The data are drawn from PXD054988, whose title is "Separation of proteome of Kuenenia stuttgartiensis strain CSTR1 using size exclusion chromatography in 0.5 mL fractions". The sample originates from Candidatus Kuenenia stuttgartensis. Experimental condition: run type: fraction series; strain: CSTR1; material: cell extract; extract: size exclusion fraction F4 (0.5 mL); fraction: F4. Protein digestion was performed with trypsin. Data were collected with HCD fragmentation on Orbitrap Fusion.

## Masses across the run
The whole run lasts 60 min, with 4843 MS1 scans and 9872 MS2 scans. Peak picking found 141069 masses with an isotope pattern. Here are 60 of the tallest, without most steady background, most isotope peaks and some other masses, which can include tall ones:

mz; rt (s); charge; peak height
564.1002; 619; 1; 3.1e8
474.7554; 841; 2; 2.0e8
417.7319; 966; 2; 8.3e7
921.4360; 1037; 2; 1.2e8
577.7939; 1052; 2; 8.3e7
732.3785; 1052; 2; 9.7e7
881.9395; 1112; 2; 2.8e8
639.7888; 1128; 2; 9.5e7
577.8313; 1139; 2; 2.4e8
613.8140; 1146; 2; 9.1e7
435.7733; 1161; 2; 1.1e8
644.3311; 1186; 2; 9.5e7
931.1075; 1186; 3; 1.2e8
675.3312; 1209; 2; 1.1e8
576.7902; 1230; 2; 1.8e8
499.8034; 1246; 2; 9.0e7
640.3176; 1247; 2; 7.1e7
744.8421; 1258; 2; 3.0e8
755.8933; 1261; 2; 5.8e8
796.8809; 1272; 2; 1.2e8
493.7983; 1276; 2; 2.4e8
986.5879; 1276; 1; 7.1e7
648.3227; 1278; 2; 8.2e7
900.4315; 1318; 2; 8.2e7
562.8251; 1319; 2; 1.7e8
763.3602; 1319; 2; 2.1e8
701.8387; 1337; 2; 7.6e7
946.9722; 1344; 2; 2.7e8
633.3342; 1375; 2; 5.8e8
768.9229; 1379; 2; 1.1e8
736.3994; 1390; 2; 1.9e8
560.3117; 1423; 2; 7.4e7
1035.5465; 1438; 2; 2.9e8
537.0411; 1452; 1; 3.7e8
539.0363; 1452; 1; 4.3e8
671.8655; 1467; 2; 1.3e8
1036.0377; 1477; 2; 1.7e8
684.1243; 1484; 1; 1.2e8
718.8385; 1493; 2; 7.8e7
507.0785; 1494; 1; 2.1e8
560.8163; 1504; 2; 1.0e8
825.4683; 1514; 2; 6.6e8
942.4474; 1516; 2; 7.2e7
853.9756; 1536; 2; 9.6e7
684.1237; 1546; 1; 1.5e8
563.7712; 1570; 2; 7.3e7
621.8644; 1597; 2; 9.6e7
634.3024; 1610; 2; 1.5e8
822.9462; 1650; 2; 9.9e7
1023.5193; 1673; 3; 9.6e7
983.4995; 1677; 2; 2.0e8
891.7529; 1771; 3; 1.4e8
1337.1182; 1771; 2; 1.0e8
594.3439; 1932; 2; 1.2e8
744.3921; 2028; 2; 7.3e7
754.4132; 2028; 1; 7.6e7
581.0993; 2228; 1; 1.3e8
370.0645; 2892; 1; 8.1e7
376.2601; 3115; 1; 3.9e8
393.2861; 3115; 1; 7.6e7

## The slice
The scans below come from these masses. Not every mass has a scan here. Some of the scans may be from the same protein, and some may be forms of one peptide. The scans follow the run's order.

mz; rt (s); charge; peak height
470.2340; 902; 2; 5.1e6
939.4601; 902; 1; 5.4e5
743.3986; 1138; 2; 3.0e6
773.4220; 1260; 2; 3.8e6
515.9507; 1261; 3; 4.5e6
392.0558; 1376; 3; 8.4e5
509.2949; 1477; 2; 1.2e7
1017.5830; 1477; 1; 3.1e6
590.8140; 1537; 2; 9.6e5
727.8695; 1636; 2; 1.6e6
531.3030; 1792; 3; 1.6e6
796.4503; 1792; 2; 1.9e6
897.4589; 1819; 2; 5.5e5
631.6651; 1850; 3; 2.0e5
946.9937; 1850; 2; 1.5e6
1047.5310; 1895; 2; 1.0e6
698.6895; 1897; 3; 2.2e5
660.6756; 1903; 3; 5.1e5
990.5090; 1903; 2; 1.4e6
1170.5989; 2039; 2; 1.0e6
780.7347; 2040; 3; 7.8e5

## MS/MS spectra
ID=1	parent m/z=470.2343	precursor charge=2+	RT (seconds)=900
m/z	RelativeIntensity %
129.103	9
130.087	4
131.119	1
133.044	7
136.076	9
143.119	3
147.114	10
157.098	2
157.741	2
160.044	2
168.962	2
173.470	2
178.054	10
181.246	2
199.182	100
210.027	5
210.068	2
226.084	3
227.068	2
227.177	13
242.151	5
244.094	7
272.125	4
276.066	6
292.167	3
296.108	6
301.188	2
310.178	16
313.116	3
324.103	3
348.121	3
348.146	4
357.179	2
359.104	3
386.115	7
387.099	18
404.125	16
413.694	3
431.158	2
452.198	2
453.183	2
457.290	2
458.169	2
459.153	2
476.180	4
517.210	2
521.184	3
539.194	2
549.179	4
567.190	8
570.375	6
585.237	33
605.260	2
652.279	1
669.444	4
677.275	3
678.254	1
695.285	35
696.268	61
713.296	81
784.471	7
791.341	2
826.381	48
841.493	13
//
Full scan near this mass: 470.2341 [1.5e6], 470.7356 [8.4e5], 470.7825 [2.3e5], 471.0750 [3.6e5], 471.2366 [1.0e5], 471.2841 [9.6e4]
Plausible peptides:
1. IIQDC[+57.0215]YK - 0.85
Source protein: DNA-directed RNA polymerase subunit beta' (rpoC, Q1Q127, Kuenenia stuttgartiensis)
Peak labels: y(1)-H2O 129.103 | y(1)-NH3 130.087 | imm(C(cam)) 133.044 | imm(Y) 136.076 | y(1) 147.114 | a(2) 199.182 | b(2) 227.177 | int IQ 242.151 | int QD 244.094 | int DC[+57.0215] 276.066 | y(2)-H2O 292.167 | int C[+57.0215]Y-CO 296.108 | y(2) 310.178 | int C[+57.0215]Y 324.103 | y(5)-H2O++ 348.146 | int IQD 357.179 | int QDC[+57.0215] 404.125 | y(6)++ 413.694 | y(3)-H2O 452.198 | y(3)-NH3 453.183 | int IQDC[+57.0215] 517.210 | int QDC[+57.0215]Y 567.190 | y(4) 585.237 | y(5)-H2O 695.285 | y(5)-NH3 696.268 | y(5) 713.296 | y(6) 826.381

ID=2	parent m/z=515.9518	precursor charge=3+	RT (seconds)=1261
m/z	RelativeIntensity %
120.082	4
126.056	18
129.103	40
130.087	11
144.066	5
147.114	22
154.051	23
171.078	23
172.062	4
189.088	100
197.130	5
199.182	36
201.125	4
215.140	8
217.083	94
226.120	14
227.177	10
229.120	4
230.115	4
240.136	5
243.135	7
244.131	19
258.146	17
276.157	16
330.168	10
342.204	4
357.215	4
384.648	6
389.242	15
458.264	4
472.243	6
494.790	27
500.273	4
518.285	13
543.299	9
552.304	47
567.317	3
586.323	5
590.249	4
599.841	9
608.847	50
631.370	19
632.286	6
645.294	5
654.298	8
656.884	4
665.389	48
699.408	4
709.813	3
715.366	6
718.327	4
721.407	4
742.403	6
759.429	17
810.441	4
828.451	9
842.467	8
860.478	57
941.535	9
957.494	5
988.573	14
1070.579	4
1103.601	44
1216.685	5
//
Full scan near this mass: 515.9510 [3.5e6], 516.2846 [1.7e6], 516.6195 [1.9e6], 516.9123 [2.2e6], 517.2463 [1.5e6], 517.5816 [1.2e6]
Plausible peptides:
1. SEIIDKTQLEIEK - 0.99
Source protein: DNA-directed RNA polymerase subunit beta' (rpoC, Q1Q127, Kuenenia stuttgartiensis)
Peak labels: y(1)-H2O 129.103 | y(1)-NH3 130.087 | y(1) 147.114 | a(2) 189.088 | int II-CO 199.182 | int ID-CO 201.125 | int EI-CO 215.140 | b(2) 217.083 | int II 227.177 | int ID 229.120 | int TQ 230.115 | int EI 243.135 | int DK 244.131 | y(2)-H2O 258.146 | y(2) 276.157 | b(3) 330.168 | int IID 342.204 | int IDK 357.215 | y(3) 389.242 | int IDKT 458.264 | int TQLE 472.243 | y(8)++ 494.790 | y(4)-H2O 500.273 | y(4) 518.285 | y(9)-H2O++ 543.299 | y(9)++ 552.304 | y(10)-H2O++ 599.841 | y(10)++ 608.847 | y(5) 631.370 | y(11)++ 665.389 | y(6)-NH3 742.403 | y(6) 759.429 | y(7)-H2O 842.467 | y(7) 860.478 | y(8) 988.573 | y(9) 1103.601 | y(10) 1216.685

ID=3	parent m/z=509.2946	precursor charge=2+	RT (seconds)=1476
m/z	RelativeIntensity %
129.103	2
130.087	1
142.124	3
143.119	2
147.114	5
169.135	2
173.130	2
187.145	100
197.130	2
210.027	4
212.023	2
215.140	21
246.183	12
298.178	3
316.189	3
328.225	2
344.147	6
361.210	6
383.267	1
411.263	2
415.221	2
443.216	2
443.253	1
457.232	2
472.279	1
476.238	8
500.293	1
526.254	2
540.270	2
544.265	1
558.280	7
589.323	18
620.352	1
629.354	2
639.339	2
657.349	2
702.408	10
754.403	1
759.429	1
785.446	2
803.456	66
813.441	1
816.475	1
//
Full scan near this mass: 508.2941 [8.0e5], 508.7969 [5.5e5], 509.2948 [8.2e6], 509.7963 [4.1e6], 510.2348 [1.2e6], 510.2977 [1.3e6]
Plausible peptides:
1. TITLLDDVK - 0.99
Source protein: DNA-directed RNA polymerase subunit beta' (rpoC, Q1Q127, Kuenenia stuttgartiensis)
Peak labels: y(1)-H2O 129.103 | y(1)-NH3 130.087 | y(1) 147.114 | a(2) 187.145 | b(2)-H2O 197.130 | b(2) 215.140 | y(2) 246.183 | b(3)-H2O 298.178 | b(3) 316.189 | int ITL 328.225 | int LDD 344.147 | y(3) 361.210 | b(4)-H2O 411.263 | int LDDV 443.216 | int TLLD 443.253 | int LLDD 457.232 | y(4) 476.238 | p-H2O++ 500.293 | y(5) 589.323 | y(6) 702.408 | b(7)-H2O 754.403 | y(7)-H2O 785.446 | y(7) 803.456

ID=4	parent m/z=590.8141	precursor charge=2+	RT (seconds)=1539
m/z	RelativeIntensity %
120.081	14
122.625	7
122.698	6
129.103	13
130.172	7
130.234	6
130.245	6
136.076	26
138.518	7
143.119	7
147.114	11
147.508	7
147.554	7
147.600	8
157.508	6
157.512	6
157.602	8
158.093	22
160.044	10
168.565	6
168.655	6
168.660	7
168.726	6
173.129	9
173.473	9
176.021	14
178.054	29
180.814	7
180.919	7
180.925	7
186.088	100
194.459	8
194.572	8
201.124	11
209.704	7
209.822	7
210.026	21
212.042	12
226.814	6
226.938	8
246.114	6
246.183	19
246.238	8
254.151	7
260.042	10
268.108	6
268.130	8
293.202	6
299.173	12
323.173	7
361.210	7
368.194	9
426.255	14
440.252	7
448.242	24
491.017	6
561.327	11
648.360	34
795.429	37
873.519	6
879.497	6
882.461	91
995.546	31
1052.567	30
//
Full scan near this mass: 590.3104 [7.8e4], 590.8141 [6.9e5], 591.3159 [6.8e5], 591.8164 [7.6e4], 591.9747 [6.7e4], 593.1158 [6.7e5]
Plausible peptides:
1. [+57.0215]-AGLSFSISDVK - 0.85
Source protein: DNA-directed RNA polymerase subunit beta' (rpoC, Q1Q127, Kuenenia stuttgartiensis)
Peak labels: imm(F) 120.081 | y(1)-H2O 129.103 | y(1) 147.114 | a(2) 158.093 | int LS-CO 173.129 | b(2) 186.088 | int LS 201.124 | y(2) 246.183 | b(3) 299.173 | y(3) 361.210 | b(4)-H2O 368.194 | y(4) 448.242 | y(5) 561.327 | y(6) 648.360 | y(7) 795.429 | y(8) 882.461 | y(9) 995.546 | y(10) 1052.567

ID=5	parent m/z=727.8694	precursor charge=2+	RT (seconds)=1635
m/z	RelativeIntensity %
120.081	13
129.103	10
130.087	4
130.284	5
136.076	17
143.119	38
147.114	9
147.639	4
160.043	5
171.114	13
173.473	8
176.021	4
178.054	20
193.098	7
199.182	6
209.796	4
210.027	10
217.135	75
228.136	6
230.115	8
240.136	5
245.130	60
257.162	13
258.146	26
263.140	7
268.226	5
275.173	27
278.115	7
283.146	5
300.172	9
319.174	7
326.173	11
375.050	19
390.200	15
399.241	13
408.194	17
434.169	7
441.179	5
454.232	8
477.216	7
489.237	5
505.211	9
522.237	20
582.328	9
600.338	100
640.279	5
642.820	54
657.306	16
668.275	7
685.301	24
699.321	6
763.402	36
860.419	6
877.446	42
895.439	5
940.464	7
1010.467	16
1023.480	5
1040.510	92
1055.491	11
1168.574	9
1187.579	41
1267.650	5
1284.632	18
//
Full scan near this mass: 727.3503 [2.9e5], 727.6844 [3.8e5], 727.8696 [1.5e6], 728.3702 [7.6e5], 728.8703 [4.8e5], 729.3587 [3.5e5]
Plausible peptides:
1. GIPFYNYPLDQK - 0.99
Source protein: DNA-directed RNA polymerase subunit beta' (rpoC, Q1Q127, Kuenenia stuttgartiensis)
Peak labels: imm(F) 120.081 | y(1)-H2O 129.103 | y(1)-NH3 130.087 | imm(Y) 136.076 | a(2) 143.119 | y(1) 147.114 | b(2) 171.114 | int PF-CO 217.135 | int PF 245.130 | y(2)-H2O 257.162 | y(2)-NH3 258.146 | y(2) 275.173 | int YN 278.115 | int PLD 326.173 | y(3) 390.200 | int PFY 408.194 | int YNY 441.179 | int PLDQ 454.232 | int YPLD 489.237 | int PFYN 522.237 | y(5)-H2O 582.328 | y(5) 600.338 | y(10)++ 642.820 | int PFYNY 685.301 | y(6) 763.402 | y(7)-NH3 860.419 | y(7) 877.446 | y(8)-NH3 1023.480 | y(8) 1040.510 | y(9) 1187.579 | y(10) 1284.632

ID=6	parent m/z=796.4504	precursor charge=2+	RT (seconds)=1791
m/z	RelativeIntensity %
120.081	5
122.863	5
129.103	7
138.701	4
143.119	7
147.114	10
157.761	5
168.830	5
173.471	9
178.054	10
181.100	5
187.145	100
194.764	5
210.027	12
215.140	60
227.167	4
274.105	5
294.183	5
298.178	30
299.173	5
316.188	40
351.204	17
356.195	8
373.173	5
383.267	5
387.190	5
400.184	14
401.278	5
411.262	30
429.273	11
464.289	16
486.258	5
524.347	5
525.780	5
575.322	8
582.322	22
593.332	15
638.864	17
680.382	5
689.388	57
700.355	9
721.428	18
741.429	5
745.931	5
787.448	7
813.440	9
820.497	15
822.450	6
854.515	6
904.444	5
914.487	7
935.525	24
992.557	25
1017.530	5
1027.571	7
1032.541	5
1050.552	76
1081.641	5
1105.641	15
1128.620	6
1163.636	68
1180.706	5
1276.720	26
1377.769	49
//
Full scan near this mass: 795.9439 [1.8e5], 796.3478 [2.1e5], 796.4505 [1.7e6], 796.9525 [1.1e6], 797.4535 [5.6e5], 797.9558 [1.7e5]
Relative to scan 3, the neutral mass is about 574.31 Da heavier. Recurring here: that scan's b(2), b(3) and y(1). Shifted by that mass: that scan's y(2) to 820.497 (y(7) here), y(3) to 935.525 (y(8) here), y(4) to 1050.552 (y(9) here), y(5) to 1163.636 (y(10) here), y(6) to 1276.720 (y(11) here).
Plausible peptides:
1. TITLLDDVKEIGFK - 0.99
Source protein: DNA-directed RNA polymerase subunit beta' (rpoC, Q1Q127, Kuenenia stuttgartiensis)
Peak labels: imm(F) 120.081 | y(1)-H2O 129.103 | y(1) 147.114 | a(2) 187.145 | b(2) 215.140 | y(2) 294.183 | b(3)-H2O 298.178 | b(3) 316.188 | y(3) 351.204 | a(4) 401.278 | b(4)-H2O 411.262 | b(4) 429.273 | y(4) 464.289 | b(5)-H2O 524.347 | y(9)++ 525.780 | y(5)-H2O 575.322 | y(10)++ 582.322 | y(5) 593.332 | y(11)++ 638.864 | y(12)-H2O++ 680.382 | y(12)++ 689.388 | y(6) 721.428 | y(13)++ 745.931 | p-H2O++ 787.448 | y(7) 820.497 | y(8) 935.525 | y(9)-H2O 1032.541 | y(9) 1050.552 | b(10) 1128.620 | y(10) 1163.636 | y(11) 1276.720 | y(12) 1377.769

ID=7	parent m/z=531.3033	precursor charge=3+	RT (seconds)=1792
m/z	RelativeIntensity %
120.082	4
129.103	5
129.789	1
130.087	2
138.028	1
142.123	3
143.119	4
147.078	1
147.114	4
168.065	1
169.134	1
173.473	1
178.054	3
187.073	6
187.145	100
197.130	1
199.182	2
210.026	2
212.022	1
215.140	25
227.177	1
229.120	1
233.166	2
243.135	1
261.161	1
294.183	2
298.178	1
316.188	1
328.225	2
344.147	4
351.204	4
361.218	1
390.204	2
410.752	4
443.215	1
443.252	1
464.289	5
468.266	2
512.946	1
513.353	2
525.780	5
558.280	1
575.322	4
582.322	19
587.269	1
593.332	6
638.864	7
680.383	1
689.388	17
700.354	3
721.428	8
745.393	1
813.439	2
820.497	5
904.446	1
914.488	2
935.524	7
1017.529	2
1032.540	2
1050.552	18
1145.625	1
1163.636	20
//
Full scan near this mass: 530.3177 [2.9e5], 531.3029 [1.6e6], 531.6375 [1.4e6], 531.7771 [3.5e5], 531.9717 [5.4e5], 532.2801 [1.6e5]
Same neutral mass as scan 6, in a different charge state and at about the same time. The peaks in common include that scan's y(7), y(8), y(9), y(9)++, y(10), y(10)++, y(11)++ and y(12)++.
Plausible peptides:
1. TITLLDDVKEIGFK - 0.99
Source protein: DNA-directed RNA polymerase subunit beta' (rpoC, Q1Q127, Kuenenia stuttgartiensis)
Peak labels: imm(F) 120.082 | y(1)-H2O 129.103 | y(1)-NH3 130.087 | y(1) 147.114 | a(2) 187.145 | b(2)-H2O 197.130 | int LL-CO 199.182 | b(2) 215.140 | int LL 227.177 | int LD 229.120 | int EI 243.135 | y(2) 294.183 | b(3)-H2O 298.178 | b(3) 316.188 | int ITL 328.225 | int LDD 344.147 | y(3) 351.204 | y(6)++ 361.218 | y(7)++ 410.752 | int LDDV 443.215 | int TLLD 443.252 | y(4) 464.289 | y(8)++ 468.266 | y(9)++ 525.780 | y(5)-H2O 575.322 | y(10)++ 582.322 | y(5) 593.332 | y(11)++ 638.864 | y(12)-H2O++ 680.383 | y(12)++ 689.388 | y(6) 721.428 | y(7) 820.497 | y(8) 935.524 | y(9)-H2O 1032.540 | y(9) 1050.552 | y(10)-H2O 1145.625 | y(10) 1163.636

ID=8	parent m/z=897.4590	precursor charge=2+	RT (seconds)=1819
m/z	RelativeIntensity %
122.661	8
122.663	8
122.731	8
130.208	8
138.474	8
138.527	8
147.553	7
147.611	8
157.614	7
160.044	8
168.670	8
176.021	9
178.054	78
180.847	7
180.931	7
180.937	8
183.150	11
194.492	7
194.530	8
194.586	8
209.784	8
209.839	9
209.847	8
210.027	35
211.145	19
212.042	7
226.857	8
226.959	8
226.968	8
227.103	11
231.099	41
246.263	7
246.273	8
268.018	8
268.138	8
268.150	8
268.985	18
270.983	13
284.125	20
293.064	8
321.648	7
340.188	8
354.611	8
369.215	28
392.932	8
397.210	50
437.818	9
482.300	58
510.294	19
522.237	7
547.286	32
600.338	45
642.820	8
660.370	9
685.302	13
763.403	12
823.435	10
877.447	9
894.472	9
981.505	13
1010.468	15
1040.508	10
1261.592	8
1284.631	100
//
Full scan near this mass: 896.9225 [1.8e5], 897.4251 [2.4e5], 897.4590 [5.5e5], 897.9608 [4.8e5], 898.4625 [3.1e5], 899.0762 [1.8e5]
Compared with scan 5, the neutral mass is about 339.18 Da heavier. Shared peaks include that scan's y(5), y(6), y(7), y(8), y(10) and y(10)++. Shifted by that mass: that scan's b(2) to 510.294 (b(5) here).
Plausible peptides:
1. LPEGIPFYNYPLDQK - 0.99
Source protein: DNA-directed RNA polymerase subunit beta' (rpoC, Q1Q127, Kuenenia stuttgartiensis)
Peak labels: a(2) 183.150 | b(2) 211.145 | int PEG 284.125 | b(3) 340.188 | a(4) 369.215 | b(4) 397.210 | a(5) 482.300 | b(5) 510.294 | int PFYN 522.237 | y(5) 600.338 | y(10)++ 642.820 | int PFYNY 685.302 | y(6) 763.403 | y(7) 877.447 | y(8) 1040.508 | y(10) 1284.631

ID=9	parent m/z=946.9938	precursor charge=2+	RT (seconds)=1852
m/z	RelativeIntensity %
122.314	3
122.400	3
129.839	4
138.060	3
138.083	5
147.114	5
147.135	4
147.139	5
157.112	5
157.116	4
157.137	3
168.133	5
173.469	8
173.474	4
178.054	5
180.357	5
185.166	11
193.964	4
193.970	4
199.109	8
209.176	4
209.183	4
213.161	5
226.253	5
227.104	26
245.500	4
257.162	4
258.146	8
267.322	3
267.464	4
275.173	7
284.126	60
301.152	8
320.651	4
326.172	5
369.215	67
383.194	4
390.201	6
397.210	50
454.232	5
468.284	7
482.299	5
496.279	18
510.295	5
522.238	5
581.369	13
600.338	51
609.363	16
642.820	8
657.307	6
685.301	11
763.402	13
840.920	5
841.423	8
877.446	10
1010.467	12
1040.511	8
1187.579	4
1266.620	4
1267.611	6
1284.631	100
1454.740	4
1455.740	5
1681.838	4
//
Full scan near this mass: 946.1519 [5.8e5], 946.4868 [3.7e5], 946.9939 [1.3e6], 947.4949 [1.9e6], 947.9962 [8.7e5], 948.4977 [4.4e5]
Relative to scan 8, the neutral mass is about 99.07 Da heavier. Shared peaks include scan 8's y(5), y(6), y(7), y(8), y(10) and y(10)++. Moved by the same mass: that scan's b(4) to 496.279 (b(5) here), b(5) to 609.363 (b(6) here).
Plausible peptides:
1. VLPEGIPFYNYPLDQK - 0.99
Source protein: DNA-directed RNA polymerase subunit beta' (rpoC, Q1Q127, Kuenenia stuttgartiensis)
Peak labels: y(1) 147.114 | a(2) 185.166 | int PE-CO 199.109 | b(2) 213.161 | int PE 227.104 | y(2)-H2O 257.162 | y(2)-NH3 258.146 | y(2) 275.173 | int PEG 284.126 | int PLD 326.172 | y(3) 390.201 | int LPEG 397.210 | int PLDQ 454.232 | a(5) 468.284 | b(5) 496.279 | int PFYN 522.238 | a(6) 581.369 | y(5) 600.338 | b(6) 609.363 | y(10)++ 642.820 | int PFYNY 685.301 | y(6) 763.402 | y(14)++ 840.920 | y(14)++ 13C 841.423 | y(7) 877.446 | y(8) 1040.511 | y(9) 1187.579 | y(10)-H2O 1266.620 | y(10)-NH3 1267.611 | y(10) 1284.631 | y(12) 1454.740 | y(12) 13C 1455.740

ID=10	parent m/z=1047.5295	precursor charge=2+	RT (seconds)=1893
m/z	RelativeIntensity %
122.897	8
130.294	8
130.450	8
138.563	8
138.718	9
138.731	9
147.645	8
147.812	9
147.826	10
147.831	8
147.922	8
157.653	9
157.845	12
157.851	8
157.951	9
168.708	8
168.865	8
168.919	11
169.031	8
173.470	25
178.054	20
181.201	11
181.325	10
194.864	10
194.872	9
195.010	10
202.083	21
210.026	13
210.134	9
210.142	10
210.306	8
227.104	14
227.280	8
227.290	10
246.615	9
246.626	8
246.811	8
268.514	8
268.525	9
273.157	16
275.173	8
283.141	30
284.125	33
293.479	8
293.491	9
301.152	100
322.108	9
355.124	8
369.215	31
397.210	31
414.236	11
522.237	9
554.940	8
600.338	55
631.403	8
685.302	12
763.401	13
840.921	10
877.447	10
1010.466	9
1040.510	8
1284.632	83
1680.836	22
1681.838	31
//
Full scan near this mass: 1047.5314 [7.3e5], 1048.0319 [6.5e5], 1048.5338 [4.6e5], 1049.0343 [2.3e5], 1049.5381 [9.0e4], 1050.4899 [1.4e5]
Relative to scan 9, the neutral mass is about 201.07 Da heavier. Shared peaks include scan 9's y(2), y(5), y(6), y(7), y(8), y(10) and y(14)++. Shifted by that mass: that scan's b(2) to 414.236 (b(4) here).
Plausible peptides:
1. NSVLPEGIPFYNYPLDQK - 0.99
Source protein: DNA-directed RNA polymerase subunit beta' (rpoC, Q1Q127, Kuenenia stuttgartiensis)
Peak labels: b(2) 202.083 | int PE 227.104 | a(3) 273.157 | y(2) 275.173 | b(3)-H2O 283.141 | b(3)-NH3 284.125 | b(3) 301.152 | b(4)-NH3 397.210 | b(4) 414.236 | int PFYN 522.237 | y(5) 600.338 | int PFYNY 685.302 | y(6) 763.401 | y(14)++ 840.921 | y(7) 877.447 | y(8) 1040.510 | y(10) 1284.632 | y(14) 1680.836 | y(14) 13C 1681.838

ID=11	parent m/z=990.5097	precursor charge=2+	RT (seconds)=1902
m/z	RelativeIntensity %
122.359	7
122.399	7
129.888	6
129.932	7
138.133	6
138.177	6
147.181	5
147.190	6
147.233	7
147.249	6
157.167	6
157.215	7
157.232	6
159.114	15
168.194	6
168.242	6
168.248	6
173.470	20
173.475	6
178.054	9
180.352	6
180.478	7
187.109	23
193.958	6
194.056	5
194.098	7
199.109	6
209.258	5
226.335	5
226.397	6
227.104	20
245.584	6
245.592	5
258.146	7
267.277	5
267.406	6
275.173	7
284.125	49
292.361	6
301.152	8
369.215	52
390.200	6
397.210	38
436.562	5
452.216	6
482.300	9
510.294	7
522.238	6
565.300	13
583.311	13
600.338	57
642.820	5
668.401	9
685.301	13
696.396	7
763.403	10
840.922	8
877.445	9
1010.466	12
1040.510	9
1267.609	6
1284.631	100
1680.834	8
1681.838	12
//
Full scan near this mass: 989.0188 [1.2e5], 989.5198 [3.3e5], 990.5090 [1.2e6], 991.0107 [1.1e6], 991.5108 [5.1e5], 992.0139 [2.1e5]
Relative to scan 9, the neutral mass is about 87.03 Da heavier. Recurring here: scan 9's y(3), y(5), y(6), y(7), y(8), y(10), y(10)++ and y(14)++. Shifted by that mass: scan 9's b(5) to 583.311 (b(6) here), b(6) to 696.396 (b(7) here).
Plausible peptides:
1. SVLPEGIPFYNYPLDQK - 0.99
Source protein: DNA-directed RNA polymerase subunit beta' (rpoC, Q1Q127, Kuenenia stuttgartiensis)
Peak labels: a(2) 159.114 | b(2) 187.109 | y(2)-NH3 258.146 | y(2) 275.173 | int PEG 284.125 | y(3) 390.200 | int LPEG 397.210 | int PFYN 522.238 | b(6)-H2O 565.300 | b(6) 583.311 | y(5) 600.338 | y(10)++ 642.820 | a(7) 668.401 | int PFYNY 685.301 | b(7) 696.396 | y(6) 763.403 | y(14)++ 840.922 | y(7) 877.445 | y(8) 1040.510 | y(10)-NH3 1267.609 | y(10) 1284.631 | y(14) 1680.834 | y(14) 13C 1681.838

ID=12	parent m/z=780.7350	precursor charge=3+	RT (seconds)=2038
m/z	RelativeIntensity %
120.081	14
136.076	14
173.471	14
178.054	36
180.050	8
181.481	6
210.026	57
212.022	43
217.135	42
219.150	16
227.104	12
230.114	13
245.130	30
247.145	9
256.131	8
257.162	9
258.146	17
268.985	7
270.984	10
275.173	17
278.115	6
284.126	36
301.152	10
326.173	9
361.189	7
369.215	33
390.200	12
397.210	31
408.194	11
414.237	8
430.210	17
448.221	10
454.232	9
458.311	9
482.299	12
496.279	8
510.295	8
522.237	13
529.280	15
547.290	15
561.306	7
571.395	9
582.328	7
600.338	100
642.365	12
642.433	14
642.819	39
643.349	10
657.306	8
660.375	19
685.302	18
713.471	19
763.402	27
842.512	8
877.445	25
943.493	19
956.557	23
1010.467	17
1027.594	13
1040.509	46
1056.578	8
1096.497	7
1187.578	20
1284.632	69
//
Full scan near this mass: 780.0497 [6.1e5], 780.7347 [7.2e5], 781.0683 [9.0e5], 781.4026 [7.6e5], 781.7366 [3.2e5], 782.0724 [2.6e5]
Relative to scan 10, the neutral mass is about 246.14 Da heavier. Recurring here: scan 10's y(2), y(5), y(6), y(7), y(8) and y(10). Moved by the same mass: that scan's b(2) to 448.221 (b(4) here), b(3) to 547.290 (b(5) here), b(4) to 660.375 (b(6) here).
Plausible peptides:
1. VFNSVLPEGIPFYNYPLDQK - 0.99
Source protein: DNA-directed RNA polymerase subunit beta' (rpoC, Q1Q127, Kuenenia stuttgartiensis)
Peak labels: imm(F) 120.081 | imm(Y) 136.076 | int PF-CO 217.135 | a(2) 219.150 | int PE 227.104 | int PF 245.130 | b(2) 247.145 | y(2)-H2O 257.162 | y(2)-NH3 258.146 | y(2) 275.173 | int YN 278.115 | int PEG 284.126 | int NSV 301.152 | int PLD 326.173 | b(3) 361.189 | y(3) 390.200 | int LPEG 397.210 | int PFY 408.194 | int NSVL 414.237 | b(4)-H2O 430.210 | b(4) 448.221 | int PLDQ 454.232 | int PFYN 522.237 | b(5)-H2O 529.280 | b(5) 547.290 | y(5)-H2O 582.328 | y(5) 600.338 | b(6)-H2O 642.365 | y(10)++ 642.819 | b(6)-NH3 643.349 | b(6) 660.375 | int PFYNY 685.302 | y(6) 763.402 | y(7) 877.445 | b(9) 943.493 | y(8) 1040.509 | b(10) 1056.578 | y(9) 1187.578 | y(10) 1284.632

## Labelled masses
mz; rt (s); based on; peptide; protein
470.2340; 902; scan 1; IIQDC[+57.0215]YK; rpoC
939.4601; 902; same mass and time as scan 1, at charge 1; IIQDC[+57.0215]YK; rpoC
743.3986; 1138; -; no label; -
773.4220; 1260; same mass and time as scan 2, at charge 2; SEIIDKTQLEIEK; rpoC
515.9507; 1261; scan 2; SEIIDKTQLEIEK; rpoC
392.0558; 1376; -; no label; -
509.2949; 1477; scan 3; TITLLDDVK; rpoC
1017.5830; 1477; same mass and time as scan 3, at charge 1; TITLLDDVK; rpoC
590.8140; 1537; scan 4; [+57.0215]-AGLSFSISDVK; rpoC
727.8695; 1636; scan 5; GIPFYNYPLDQK; rpoC
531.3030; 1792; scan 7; TITLLDDVKEIGFK; rpoC
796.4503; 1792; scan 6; TITLLDDVKEIGFK; rpoC
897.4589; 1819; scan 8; LPEGIPFYNYPLDQK; rpoC
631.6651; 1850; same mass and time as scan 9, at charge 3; VLPEGIPFYNYPLDQK; rpoC
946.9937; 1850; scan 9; VLPEGIPFYNYPLDQK; rpoC
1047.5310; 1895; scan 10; NSVLPEGIPFYNYPLDQK; rpoC
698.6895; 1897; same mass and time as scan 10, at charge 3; NSVLPEGIPFYNYPLDQK; rpoC
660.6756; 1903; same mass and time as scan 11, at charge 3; SVLPEGIPFYNYPLDQK; rpoC
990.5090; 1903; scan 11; SVLPEGIPFYNYPLDQK; rpoC
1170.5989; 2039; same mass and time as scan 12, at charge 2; VFNSVLPEGIPFYNYPLDQK; rpoC
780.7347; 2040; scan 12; VFNSVLPEGIPFYNYPLDQK; rpoC

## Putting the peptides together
- Scans 1, 2, 3, 4, 5, 6, 7, 8, 9, 10, 11 and 12: 11 peptides of DNA-directed RNA polymerase subunit beta' (rpoC, Q1Q127, Kuenenia stuttgartiensis). These scans cover residues 577-596, 601-607, 614-627, 632-642 and 648-660 of its 1369 residues.